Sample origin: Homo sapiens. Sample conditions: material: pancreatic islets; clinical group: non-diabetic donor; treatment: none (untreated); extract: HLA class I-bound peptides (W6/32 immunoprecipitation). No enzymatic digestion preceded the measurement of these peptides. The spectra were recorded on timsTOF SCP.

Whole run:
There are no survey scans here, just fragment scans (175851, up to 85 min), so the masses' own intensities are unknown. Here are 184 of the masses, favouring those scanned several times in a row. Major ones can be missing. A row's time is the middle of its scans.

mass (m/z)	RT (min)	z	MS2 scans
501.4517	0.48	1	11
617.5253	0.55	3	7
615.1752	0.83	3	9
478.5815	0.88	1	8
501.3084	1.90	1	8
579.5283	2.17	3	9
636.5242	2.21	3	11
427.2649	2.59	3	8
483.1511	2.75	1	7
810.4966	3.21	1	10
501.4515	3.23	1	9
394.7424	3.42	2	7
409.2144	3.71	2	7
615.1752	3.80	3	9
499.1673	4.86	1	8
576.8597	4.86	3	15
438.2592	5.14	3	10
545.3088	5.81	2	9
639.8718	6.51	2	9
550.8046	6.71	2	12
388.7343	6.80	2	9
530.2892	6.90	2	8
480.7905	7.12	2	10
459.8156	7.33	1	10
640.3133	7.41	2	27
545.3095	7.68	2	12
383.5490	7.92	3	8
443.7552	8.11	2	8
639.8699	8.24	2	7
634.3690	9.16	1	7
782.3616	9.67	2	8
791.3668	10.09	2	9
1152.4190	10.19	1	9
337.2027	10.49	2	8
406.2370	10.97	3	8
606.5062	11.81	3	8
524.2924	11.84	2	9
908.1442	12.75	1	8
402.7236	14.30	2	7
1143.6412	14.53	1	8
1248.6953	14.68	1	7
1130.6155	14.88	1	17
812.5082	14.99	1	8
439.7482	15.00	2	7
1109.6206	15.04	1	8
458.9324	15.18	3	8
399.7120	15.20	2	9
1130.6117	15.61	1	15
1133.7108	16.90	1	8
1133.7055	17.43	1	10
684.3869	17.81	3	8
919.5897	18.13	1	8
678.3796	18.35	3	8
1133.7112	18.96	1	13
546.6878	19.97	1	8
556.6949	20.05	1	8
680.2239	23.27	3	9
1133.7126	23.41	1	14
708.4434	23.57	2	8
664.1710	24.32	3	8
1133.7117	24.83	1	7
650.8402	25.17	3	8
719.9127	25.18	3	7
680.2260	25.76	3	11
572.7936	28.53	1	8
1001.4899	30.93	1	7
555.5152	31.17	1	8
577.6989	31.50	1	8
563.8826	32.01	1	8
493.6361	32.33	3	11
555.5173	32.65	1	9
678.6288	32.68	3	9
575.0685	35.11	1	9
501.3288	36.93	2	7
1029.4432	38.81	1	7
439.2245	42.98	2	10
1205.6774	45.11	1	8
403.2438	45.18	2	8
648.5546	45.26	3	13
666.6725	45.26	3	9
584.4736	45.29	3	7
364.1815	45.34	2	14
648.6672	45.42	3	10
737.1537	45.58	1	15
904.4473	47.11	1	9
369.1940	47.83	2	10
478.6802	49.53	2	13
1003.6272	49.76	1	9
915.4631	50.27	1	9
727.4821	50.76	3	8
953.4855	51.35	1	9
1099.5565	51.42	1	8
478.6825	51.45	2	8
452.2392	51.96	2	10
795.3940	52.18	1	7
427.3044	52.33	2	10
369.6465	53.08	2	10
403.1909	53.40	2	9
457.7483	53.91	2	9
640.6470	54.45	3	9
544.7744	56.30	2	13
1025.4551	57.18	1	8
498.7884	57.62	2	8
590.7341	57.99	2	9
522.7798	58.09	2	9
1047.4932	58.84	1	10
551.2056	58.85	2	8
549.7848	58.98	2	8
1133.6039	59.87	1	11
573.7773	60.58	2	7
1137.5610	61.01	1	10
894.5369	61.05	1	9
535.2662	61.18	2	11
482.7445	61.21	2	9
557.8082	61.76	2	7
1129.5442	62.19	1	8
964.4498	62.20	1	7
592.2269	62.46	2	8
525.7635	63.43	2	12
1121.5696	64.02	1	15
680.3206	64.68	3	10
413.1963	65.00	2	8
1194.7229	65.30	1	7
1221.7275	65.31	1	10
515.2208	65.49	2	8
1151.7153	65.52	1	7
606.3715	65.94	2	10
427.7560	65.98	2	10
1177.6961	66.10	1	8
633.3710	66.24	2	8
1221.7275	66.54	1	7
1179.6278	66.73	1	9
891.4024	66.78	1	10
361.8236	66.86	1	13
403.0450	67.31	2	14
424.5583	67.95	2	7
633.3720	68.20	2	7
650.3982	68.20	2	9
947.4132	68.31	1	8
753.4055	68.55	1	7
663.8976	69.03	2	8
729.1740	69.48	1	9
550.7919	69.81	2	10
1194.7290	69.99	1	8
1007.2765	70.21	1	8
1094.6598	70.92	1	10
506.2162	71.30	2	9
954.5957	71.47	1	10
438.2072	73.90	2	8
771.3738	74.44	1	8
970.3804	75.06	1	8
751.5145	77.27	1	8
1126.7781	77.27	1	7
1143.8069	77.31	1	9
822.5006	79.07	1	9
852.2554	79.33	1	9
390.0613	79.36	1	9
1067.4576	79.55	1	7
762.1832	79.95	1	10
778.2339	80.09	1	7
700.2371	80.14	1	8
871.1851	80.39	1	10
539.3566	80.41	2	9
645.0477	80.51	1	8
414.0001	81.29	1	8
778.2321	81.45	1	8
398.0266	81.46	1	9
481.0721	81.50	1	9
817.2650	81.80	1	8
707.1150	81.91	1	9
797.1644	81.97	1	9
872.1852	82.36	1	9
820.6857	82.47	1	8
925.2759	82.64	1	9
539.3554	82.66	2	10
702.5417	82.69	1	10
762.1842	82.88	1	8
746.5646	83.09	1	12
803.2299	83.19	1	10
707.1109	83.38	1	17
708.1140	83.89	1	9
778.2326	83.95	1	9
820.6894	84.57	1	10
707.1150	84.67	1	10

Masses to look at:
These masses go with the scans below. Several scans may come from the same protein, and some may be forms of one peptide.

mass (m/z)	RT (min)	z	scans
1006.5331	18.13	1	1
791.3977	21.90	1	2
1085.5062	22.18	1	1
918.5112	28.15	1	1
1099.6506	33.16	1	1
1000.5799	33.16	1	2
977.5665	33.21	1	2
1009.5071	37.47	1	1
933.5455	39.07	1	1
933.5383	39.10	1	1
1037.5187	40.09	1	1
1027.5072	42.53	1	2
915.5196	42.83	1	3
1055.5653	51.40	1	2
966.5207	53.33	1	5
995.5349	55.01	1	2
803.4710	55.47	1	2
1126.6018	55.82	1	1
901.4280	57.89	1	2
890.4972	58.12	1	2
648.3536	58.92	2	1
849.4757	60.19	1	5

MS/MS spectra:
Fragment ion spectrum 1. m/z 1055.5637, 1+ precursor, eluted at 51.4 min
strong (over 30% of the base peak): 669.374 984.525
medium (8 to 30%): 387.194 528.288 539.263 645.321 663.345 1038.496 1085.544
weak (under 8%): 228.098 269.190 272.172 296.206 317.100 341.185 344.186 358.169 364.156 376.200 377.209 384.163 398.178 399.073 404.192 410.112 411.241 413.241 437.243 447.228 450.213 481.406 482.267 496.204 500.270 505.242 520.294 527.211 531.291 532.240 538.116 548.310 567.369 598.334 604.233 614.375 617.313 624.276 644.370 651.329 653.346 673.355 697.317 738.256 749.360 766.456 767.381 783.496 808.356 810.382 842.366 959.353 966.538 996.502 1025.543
Peak annotations:
ion	m/z
b3	272.172
b4	387.194
internal LADL	413.241
b5-H2O	482.267
b5	500.270
y4-NH3	539.263
b6-H2O	645.321
b6	663.345
y5	669.374
y6-NH3	767.381
b7	810.382
b8	966.538
parent-NH3	1038.496
Best hit: SLADLYFRA, very high

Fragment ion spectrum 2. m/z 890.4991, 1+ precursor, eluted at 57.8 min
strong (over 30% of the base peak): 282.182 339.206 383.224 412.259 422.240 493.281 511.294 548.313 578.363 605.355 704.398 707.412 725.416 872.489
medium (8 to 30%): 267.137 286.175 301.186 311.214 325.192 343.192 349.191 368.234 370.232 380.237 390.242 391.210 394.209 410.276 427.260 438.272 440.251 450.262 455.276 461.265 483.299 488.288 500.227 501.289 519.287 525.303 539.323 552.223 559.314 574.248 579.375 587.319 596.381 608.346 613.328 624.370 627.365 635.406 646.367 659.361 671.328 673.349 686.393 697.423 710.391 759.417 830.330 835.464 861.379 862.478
Peak annotations:
ion	m/z
y2	267.137
internal PAL	282.182
b3	286.175
b4-H2O	325.192
internal GPAL	339.206
b4	343.192
internal PALT	383.224
a5	412.259
b5-H2O	422.240
b5	440.251
a6	483.299
b6-H2O	493.281
b6	511.294
y5	548.313
y6-H2O	587.319
a7	596.381
b7	624.370
y7-H2O	686.393
a8	697.423
y7	704.398
b8-H2O	707.412
b8	725.416
parent-H2O	872.489
Best hit: SVVGPALTF, very high

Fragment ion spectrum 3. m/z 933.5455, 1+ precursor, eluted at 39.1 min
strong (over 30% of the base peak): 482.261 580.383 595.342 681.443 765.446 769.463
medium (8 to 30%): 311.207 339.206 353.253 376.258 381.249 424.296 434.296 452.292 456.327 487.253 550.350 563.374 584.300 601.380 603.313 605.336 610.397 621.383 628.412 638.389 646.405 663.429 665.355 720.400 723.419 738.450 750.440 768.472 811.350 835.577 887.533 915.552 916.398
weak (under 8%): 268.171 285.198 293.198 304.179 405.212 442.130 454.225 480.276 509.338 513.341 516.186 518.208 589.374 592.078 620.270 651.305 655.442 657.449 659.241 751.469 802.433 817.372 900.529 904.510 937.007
Peak annotations:
ion	m/z
internal PGL	268.171
a4	311.207
b4	339.206
internal PGLI	381.249
a5	424.296
b5-H2O	434.296
b5	452.292
internal LIKT	456.327
y4	482.261
b6-NH3	563.374
b6	580.383
y5	595.342
internal PGLIKT	610.397
b7-H2O	663.429
b7	681.443
b8-H2O	750.440
b8-NH3	751.469
y7	765.446
b8	768.472
parent-H2O	915.552
Best hit: APGLIKTSF, very high

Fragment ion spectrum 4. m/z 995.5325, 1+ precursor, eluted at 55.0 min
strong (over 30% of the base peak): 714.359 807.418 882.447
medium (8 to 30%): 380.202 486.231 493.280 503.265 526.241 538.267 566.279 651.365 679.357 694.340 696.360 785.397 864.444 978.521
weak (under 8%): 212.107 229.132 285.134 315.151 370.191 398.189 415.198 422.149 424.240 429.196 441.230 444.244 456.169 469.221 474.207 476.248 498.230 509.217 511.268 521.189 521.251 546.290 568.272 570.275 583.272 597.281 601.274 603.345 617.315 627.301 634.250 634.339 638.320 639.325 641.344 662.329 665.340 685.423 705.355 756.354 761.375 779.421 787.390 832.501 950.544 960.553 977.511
Peak annotations:
ion	m/z
internal PN	212.107
internal WQ	315.151
internal PNW	398.189
internal NWQ	429.196
internal APNW	469.221
b5-NH3	476.248
y4-NH3	486.231
b5	493.280
y4	503.265
internal PNWQ	526.241
internal PAPNW	566.279
internal PNWQG	583.272
y5	617.315
a6	651.365
b6-NH3	662.329
b6	679.357
internal PAPNWQ	694.340
y6	714.359
a7	779.421
y7	785.397
b7	807.418
b8	864.444
y8	882.447
parent-H2O	977.511
parent-NH3	978.521
Best hit: IPAPNWQGL, very high

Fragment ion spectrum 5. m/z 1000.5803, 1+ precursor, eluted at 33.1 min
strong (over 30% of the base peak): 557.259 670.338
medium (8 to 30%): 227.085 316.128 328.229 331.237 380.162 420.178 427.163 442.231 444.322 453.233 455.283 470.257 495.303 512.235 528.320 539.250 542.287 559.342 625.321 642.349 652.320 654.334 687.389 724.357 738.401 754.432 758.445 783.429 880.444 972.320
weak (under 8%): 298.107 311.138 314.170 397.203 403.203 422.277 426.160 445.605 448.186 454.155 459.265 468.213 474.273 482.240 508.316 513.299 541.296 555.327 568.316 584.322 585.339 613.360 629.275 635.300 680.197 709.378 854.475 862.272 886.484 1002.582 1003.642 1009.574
Peak annotations:
ion	m/z
b3	314.170
y3	331.237
b4	442.231
y4	444.322
internal QDLI	470.257
b5-H2O	539.250
b5	557.259
y5	559.342
a6	642.349
b6-H2O	652.320
b6	670.338
y6	687.389
y7	758.445
b7	783.429
b8	854.475
Best hit: LEAQDLIAK, very high

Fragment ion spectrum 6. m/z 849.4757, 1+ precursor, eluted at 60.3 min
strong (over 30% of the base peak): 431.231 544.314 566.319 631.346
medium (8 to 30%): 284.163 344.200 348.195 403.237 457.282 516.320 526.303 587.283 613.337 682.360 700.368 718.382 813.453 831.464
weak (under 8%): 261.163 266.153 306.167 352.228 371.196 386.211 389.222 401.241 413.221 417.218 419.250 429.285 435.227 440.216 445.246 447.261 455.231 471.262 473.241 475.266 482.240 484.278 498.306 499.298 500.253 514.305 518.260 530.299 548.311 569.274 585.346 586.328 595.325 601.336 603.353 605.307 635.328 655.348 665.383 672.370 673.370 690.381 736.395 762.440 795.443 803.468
Peak annotations:
ion	m/z
internal FL	261.163
b3	284.163
y3	306.167
internal PVF	344.200
internal FLS	348.195
y4-H2O	401.241
a4	403.237
b4-H2O	413.221
y4	419.250
b4	431.231
internal FLSS	435.227
internal VFLS	447.261
internal PVFL	457.282
a5	516.320
b5-H2O	526.303
b5	544.314
y5-H2O	548.311
y5	566.319
a6	603.353
b6-H2O	613.337
b6	631.346
y6	665.383
a7	690.381
b7-H2O	700.368
b7	718.382
y7	762.440
parent-H2O	831.464
Best hit: SPVFLSSL, very high

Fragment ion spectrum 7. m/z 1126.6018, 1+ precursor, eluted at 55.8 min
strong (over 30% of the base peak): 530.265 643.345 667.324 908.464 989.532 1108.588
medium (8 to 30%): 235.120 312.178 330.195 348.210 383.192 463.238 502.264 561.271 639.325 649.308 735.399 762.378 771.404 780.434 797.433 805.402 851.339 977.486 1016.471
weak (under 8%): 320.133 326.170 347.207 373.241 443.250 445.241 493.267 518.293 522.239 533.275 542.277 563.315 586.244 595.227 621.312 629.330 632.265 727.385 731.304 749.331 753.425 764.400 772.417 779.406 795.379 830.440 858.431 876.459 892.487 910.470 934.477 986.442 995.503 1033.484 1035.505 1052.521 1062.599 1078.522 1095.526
Peak annotations:
ion	m/z
b2	235.120
internal DGF	320.133
internal PID	326.170
y3	347.207
b3	348.210
internal PIDG	383.192
b4	463.238
b5-H2O	502.264
internal PIDGF	530.265
a6	639.325
internal PIDGFL	643.345
b6-H2O	649.308
b6	667.324
b7-H2O	762.378
y7	779.406
b7	780.434
y8	892.487
b8	908.464
b9-H2O	977.486
y9	989.532
b9	995.503
parent-H2O	1108.588
Best hit: HPIDGFLQSL, very high

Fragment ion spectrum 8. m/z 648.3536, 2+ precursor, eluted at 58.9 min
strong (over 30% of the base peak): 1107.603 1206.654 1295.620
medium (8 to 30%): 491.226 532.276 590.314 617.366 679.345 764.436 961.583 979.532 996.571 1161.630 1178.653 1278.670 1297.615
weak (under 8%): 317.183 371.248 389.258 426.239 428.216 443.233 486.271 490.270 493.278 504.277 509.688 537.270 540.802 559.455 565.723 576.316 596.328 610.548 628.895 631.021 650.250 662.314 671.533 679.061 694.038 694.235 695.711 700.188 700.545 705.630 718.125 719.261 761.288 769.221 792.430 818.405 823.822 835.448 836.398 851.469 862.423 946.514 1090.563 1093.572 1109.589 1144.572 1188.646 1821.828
Peak annotations:
ion	m/z
y3	317.183
b3-H2O	371.248
b3	389.258
b7 2+	426.239
y4-NH3	428.216
internal SQQV	443.233
b4-H2O	486.271
b8 2+	490.270
internal FSQQ	491.226
b4	504.277
y5	532.276
b5	617.366
y6-NH3	662.314
y6	679.345
b6	764.436
y7	792.430
b7	851.469
b8	979.532
b9-NH3	1090.563
b9	1107.603
a10	1178.653
b10-H2O	1188.646
b10	1206.654
Best hit: KLFDIFSQQVA, very high

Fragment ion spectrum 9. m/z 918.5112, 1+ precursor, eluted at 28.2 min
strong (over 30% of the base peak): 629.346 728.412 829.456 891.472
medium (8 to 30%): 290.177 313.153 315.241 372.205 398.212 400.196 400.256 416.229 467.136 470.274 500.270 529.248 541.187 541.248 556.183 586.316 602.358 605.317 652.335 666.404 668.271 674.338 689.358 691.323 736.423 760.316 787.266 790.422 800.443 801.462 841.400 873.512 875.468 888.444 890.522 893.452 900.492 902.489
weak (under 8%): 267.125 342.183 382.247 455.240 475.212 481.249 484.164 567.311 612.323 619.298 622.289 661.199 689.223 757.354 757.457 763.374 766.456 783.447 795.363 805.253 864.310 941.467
Peak annotations:
ion	m/z
y3	290.177
internal WGGV	400.196
b3	416.229
b4-H2O	455.240
b6-NH3	612.323
b6	629.346
y7	689.358
b7	728.412
y8	790.422
a8	801.462
b8	829.456
parent-H2O	900.492
Best hit: KTWGGVVTA, high

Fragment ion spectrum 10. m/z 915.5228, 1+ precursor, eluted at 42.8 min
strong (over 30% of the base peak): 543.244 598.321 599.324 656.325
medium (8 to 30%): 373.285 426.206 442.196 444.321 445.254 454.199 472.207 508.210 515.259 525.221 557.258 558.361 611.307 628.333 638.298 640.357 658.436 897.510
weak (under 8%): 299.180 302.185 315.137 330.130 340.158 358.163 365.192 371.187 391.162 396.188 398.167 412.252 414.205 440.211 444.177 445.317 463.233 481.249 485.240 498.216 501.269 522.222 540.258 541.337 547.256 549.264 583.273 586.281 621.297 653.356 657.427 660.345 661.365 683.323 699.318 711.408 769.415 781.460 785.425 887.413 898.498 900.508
Peak annotations:
ion	m/z
b3	358.163
y3	373.285
internal NAIL	412.252
internal EVNA	414.205
y4	444.321
y4 M+1	445.317
b4-H2O	454.199
b4	472.207
y5-NH3	541.337
b5	543.244
y5	558.361
a6	628.333
b6	656.325
y6	657.427
b7	769.415
parent-H2O	897.510
parent-NH3	898.498
Best hit: EEVNAILK, very high

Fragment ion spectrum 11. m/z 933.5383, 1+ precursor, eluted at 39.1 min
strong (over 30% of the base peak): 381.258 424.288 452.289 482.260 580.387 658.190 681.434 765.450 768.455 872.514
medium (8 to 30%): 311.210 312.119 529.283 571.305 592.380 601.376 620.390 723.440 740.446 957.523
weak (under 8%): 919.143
Same precursor as scan 3 and at about the same time. Shared peaks include that scan's b5, b6, b7, b8, y4 and y7.
Peak annotations:
ion	m/z
a5	424.288
b5	452.289
y4	482.260
b6	580.387
b7	681.434
y7	765.450
b8	768.455
Best hit: APGLIKTSF, very high

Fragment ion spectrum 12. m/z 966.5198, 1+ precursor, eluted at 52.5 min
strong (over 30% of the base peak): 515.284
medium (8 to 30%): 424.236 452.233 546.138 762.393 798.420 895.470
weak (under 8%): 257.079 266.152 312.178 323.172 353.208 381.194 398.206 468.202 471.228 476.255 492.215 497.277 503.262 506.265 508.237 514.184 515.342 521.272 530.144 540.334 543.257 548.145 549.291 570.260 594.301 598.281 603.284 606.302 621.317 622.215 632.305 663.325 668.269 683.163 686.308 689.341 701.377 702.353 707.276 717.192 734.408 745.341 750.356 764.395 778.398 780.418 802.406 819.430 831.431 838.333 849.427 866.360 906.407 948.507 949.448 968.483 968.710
Peak annotations:
ion	m/z
b3	266.152
internal PPW	381.194
internal PGGVS	398.206
a4	424.236
b4	452.233
y6-H2O	497.277
y6	515.284
b5	549.291
internal PWPGGV	594.301
b6	606.302
b7	663.325
y7	701.377
a8	734.408
b8	762.393
y8-H2O	780.418
y8	798.420
b9-H2O	831.431
b9	849.427
y9	895.470
parent-H2O	948.507
Best hit: APPWPGGVSV, very high

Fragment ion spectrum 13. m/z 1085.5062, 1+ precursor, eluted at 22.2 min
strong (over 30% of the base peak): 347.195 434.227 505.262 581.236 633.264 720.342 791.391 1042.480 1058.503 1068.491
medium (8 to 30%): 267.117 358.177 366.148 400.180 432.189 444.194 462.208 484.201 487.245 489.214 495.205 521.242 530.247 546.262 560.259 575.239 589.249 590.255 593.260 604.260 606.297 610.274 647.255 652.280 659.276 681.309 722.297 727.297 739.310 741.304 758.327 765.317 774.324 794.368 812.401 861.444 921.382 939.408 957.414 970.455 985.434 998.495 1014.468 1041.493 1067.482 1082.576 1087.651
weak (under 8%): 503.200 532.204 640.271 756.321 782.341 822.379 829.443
Peak annotations:
ion	m/z
a2	267.117
y3	347.195
internal ASQA	358.177
b3	366.148
y4	434.227
y5-H2O	487.245
y5	505.262
b5	581.236
b6	652.280
y7	720.342
b7-NH3	722.297
b7	739.310
y8	791.391
b9-H2O	921.382
b9	939.408
parent-H2O	1067.482
parent-NH3	1068.491
Best hit: YMASQASAEK, very high

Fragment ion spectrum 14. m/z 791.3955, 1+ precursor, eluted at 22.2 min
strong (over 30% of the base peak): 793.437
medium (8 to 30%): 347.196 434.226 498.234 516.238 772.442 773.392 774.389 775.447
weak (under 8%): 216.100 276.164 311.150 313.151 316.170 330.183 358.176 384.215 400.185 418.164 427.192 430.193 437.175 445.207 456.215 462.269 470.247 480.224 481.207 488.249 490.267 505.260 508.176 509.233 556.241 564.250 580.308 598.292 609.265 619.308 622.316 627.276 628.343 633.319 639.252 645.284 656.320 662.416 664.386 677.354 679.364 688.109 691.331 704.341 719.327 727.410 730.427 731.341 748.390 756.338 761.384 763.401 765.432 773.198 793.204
Compared with scan 13, this peptide measures about 294.11 Da lighter. Shared peaks include that scan's y3, y4 and y5. Moved by the same mass: scan 13's b6 to 358.176 (b4 here), b7 to 445.207 (b5 here), b9 to 645.284 (b7 here).
Peak annotations:
ion	m/z
y2	276.164
a4	330.183
y3	347.196
b4	358.176
b5-H2O	427.192
y4	434.226
b5	445.207
y5-NH3	488.249
b6-H2O	498.234
y5	505.260
b6	516.238
b7-H2O	627.276
y6	633.319
b7	645.284
parent-H2O	773.392
parent-NH3	774.389
Best hit: ASQASAEK, high

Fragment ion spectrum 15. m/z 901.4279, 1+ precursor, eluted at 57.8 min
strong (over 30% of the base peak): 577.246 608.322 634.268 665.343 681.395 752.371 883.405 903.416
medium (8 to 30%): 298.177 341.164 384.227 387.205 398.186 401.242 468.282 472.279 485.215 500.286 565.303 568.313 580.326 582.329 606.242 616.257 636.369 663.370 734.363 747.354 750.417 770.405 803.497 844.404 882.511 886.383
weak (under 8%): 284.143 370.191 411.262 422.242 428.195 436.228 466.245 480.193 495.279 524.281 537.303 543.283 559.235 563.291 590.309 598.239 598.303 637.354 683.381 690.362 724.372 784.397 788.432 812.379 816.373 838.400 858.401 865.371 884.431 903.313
Peak annotations:
ion	m/z
internal PW	284.143
internal GPW	341.164
internal GPWG	398.186
b5	422.242
internal PWGS	428.195
y4	480.193
y5-H2O	559.235
y5	577.246
a6	580.326
b6-H2O	590.309
b6	608.322
y6-H2O	616.257
y6	634.268
a7	637.354
b7	665.343
a8	724.372
b8-H2O	734.363
y7	747.354
b8	752.371
y8	844.404
Best hit: GPLGPWGSM, very high

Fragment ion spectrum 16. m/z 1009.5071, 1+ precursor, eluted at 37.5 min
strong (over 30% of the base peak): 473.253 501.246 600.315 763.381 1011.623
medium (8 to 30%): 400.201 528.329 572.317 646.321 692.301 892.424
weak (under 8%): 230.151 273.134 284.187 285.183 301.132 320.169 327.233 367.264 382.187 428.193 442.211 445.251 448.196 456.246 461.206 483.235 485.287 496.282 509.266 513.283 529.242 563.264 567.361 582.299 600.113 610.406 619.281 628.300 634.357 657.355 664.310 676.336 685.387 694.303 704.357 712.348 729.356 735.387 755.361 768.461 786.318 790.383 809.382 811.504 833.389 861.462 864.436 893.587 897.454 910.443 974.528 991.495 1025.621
Peak annotations:
ion	m/z
internal YH-CO	273.134
internal YH	301.132
internal YHV	400.201
a4	473.253
b4-H2O	483.235
b4	501.246
y4	509.266
internal LYHV	513.283
internal HVYE	529.242
internal YHVY	563.264
a5	572.317
b5-H2O	582.299
b5	600.315
y5	646.321
a6	735.387
b6	763.381
y6	809.382
a7	864.436
b7	892.424
parent-H2O	991.495
Best hit: SLYHVYEV, very high

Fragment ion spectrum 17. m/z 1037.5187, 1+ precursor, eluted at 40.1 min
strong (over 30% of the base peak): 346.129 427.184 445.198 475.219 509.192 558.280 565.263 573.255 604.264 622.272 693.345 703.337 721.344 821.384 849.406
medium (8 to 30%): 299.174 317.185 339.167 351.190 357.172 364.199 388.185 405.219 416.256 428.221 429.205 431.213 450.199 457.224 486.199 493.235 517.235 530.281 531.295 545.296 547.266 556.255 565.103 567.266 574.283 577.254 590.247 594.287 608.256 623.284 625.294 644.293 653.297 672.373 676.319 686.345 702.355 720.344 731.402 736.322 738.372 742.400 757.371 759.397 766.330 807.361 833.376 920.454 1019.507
Peak annotations:
ion	m/z
y3-H2O	299.174
y3	317.185
internal SEE	346.129
b3	364.199
y4	416.256
internal EVQA	428.221
internal SEEV	445.198
b4-H2O	475.219
b4	493.235
y5	545.296
a5	594.287
b5-H2O	604.264
b5	622.272
b5 M+1	623.284
a6	693.345
b6-H2O	703.337
b6	721.344
b7	849.406
b8	920.454
parent-H2O	1019.507
Best hit: YLSEEVQAV, very high

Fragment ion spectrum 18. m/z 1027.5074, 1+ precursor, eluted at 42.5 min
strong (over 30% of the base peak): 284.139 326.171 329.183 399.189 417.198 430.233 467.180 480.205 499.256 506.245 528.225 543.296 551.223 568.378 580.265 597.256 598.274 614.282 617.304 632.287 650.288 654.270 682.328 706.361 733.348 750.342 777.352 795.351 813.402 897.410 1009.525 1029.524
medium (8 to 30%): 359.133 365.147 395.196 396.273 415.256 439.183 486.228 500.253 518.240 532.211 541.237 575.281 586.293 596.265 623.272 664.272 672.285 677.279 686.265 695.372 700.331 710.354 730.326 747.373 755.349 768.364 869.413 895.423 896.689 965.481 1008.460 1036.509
Peak annotations:
ion	m/z
b3	329.183
internal LTSD	417.198
b4	430.233
internal TSDY	467.180
b5-H2O	499.256
b5-H2O M+1	500.253
y5-H2O	580.265
y5	598.274
b6-H2O	614.282
b6	632.287
b7-H2O	777.352
b7	795.351
Best hit: SQLTSDYTI, very high

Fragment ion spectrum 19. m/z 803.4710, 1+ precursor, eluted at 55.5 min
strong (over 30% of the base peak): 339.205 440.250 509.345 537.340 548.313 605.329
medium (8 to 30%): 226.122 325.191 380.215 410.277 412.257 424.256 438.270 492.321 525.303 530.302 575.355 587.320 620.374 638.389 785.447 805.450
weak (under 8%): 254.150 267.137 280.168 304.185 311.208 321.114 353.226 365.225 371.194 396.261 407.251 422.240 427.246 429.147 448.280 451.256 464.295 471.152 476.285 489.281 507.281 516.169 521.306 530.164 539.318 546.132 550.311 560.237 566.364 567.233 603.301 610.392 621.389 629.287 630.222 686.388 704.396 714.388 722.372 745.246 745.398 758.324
Compared with scan 2, this peptide measures about 87.03 Da lighter. Recurring here: that scan's y2, y5 and y7. Moved by the same mass: scan 2's b5 to 353.226 (b4 here), b6 to 424.256 (b5 here), b7 to 537.340 (b6 here), b8 to 638.389 (b7 here).
Peak annotations:
ion	m/z
internal GPA	226.122
internal VGP	254.150
y2	267.137
internal VGPA	325.191
internal GPAL	339.205
b4	353.226
y3	380.215
a5	396.261
b5	424.256
y4	451.256
a6	509.345
y5-H2O	530.302
b6	537.340
y5	548.313
y6-H2O	587.320
y6	605.329
a7	610.392
b7-H2O	620.374
b7	638.389
y7-H2O	686.388
y7	704.396
parent-H2O	785.447
Best hit: VVGPALTF, very high

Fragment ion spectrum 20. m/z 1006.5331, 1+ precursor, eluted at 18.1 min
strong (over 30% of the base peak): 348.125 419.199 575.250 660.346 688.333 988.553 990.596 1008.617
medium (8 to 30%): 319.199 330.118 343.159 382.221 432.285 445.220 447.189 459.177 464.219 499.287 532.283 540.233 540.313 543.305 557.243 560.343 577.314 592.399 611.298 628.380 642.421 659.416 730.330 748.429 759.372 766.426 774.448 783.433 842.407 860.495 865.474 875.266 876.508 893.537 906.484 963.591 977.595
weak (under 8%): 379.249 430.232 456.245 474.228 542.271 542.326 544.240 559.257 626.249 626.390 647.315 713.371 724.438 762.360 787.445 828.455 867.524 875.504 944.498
Peak annotations:
ion	m/z
y3	319.199
internal DVQ	343.159
b3	348.125
a4	419.199
y4	432.285
b4	447.189
internal DVQI	456.245
y5-H2O	542.326
y5-NH3	543.305
b5-H2O	557.243
y5	560.343
b5	575.250
y6	659.416
a6	660.346
b6	688.333
b7	759.372
y7	774.448
b8-H2O	842.407
y8	875.504
Best hit: MTDVQIATK, very high

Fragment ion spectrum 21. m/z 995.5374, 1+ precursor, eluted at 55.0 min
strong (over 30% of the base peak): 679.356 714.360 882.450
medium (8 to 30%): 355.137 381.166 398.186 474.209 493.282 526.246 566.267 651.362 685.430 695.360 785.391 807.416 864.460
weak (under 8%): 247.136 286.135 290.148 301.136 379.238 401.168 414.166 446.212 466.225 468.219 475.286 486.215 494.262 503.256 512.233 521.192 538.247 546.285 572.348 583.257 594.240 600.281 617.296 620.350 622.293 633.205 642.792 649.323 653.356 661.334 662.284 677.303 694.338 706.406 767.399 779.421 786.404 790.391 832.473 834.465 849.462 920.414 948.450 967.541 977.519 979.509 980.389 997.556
The same precursor as scan 4 and at about the same time. The peaks in common include scan 4's b5, b6, b7, b8, y4, y6, y7 and y8.
Peak annotations:
ion	m/z
b4	379.238
internal PNW	398.186
internal NWQG	486.215
b5	493.282
y4	503.256
internal PNWQ	526.246
internal PAPNW	566.267
internal PNWQG	583.257
y5-NH3	600.281
y5	617.296
a6	651.362
b6-H2O	661.334
b6	679.356
internal PAPNWQ	694.338
y6	714.360
a7	779.421
y7	785.391
y7 M+1	786.404
b7-NH3	790.391
b7	807.416
b8	864.460
y8	882.450
parent-H2O	977.519
Best hit: IPAPNWQGL, very high

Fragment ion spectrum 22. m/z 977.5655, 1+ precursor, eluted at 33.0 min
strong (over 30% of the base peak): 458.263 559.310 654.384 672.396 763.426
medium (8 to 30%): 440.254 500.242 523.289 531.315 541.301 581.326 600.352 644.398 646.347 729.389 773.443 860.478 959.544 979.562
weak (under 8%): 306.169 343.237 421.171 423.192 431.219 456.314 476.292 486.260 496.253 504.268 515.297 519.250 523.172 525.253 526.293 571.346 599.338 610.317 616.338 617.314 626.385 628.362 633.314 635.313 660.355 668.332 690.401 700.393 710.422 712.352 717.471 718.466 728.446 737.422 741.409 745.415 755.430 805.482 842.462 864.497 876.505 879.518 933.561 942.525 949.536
Peak annotations:
ion	m/z
y3	306.169
b3	343.237
internal DTIT	431.219
b4-H2O	440.254
b4	458.263
a5	531.315
b5-H2O	541.301
b5	559.310
y6-H2O	617.314
a6	644.398
b6-H2O	654.384
b6	672.396
y7-H2O	745.415
b7-H2O	755.430
y7	763.426
b7	773.443
b8-H2O	842.462
b8	860.478
y8	876.505
parent-H2O	959.544
Best hit: TLKDTITSV, very high

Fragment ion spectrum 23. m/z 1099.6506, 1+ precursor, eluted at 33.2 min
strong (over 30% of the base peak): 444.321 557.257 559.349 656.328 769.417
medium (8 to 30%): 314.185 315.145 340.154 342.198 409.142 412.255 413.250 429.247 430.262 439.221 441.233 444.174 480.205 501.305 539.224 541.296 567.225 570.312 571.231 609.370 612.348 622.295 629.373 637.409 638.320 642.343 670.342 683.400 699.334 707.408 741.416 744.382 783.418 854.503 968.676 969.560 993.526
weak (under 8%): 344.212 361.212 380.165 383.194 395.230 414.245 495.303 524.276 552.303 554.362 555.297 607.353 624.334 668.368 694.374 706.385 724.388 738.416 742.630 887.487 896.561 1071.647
Relative to scan 5, this peptide measures about 99.07 Da heavier. Shared peaks include scan 5's y4 and y5. Shifted by that mass: that scan's b3 to 413.250 (b4 here), b4 to 541.296 (b5 here), b5 to 656.328 (b6 here), b6 to 769.417 (b7 here).
Peak annotations:
ion	m/z
b3	342.198
b4	413.250
internal EAQD	444.174
y4	444.321
b5-NH3	524.276
b5	541.296
y5	559.349
b6-H2O	638.320
b6	656.328
y7-NH3	741.416
b7	769.417
y8	887.487
Best hit: VLEAQDLIAK, very high

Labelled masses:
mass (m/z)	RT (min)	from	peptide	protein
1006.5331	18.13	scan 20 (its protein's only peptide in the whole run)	MTDVQIATK	ALPK3 (rests on one peptide)
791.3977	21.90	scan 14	ASQASAEK	GTF2B
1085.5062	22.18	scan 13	YMASQASAEK	GTF2B
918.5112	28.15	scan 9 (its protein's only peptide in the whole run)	KTWGGVVTA	SLC38A7 (rests on one peptide)
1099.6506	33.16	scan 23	VLEAQDLIAK	ESYT1
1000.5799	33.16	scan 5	LEAQDLIAK	ESYT1
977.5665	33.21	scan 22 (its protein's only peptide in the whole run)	TLKDTITSV	COG5 (rests on one peptide)
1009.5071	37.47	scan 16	SLYHVYEV	PTPRN
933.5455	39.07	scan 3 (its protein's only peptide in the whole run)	APGLIKTSF	DHRS4L1 (or a close relative) (rests on one peptide)
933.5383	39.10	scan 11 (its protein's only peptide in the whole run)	APGLIKTSF	DHRS4L1 (or a close relative) (rests on one peptide)
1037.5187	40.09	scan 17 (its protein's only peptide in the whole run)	YLSEEVQAV	USP39 (rests on one peptide)
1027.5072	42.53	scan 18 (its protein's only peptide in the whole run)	SQLTSDYTI	ITGB4 (rests on one peptide)
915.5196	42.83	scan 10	EEVNAILK	PTPRN (or a close relative)
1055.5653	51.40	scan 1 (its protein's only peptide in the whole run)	SLADLYFRA	ANAPC7 (rests on one peptide)
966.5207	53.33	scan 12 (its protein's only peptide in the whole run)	APPWPGGVSV	RABL6 (rests on one peptide)
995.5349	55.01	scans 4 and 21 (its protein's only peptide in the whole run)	IPAPNWQGL	BTBD3 (rests on one peptide)
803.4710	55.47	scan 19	VVGPALTF	PTPRN
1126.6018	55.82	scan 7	HPIDGFLQSL	SC5D
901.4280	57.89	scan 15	GPLGPWGSM	MAPK1IP1L
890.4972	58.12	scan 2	SVVGPALTF	PTPRN
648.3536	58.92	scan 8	KLFDIFSQQVA	VPS35
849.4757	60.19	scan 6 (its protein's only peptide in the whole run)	SPVFLSSL	SLC16A7 (rests on one peptide)

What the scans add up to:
- Scans 2, 10, 16 and 19: 4 peptides of Receptor-type tyrosine-protein phosphatase-like N (PTPRN, Q16849). These scans cover residues 508-516, 830-837 and 968-975 of its 979 residues. 1 of the peptides could also come from a close relative.
- Scans 5 and 23: 2 peptides of Extended synaptotagmin-1 (ESYT1, Q9BSJ8). These scans cover residues 653-662 of its 1104 residues.
- Scans 13 and 14: 2 peptides of Transcription initiation factor IIB (GTF2B, Q00403). These scans cover residues 259-268 of its 316 residues.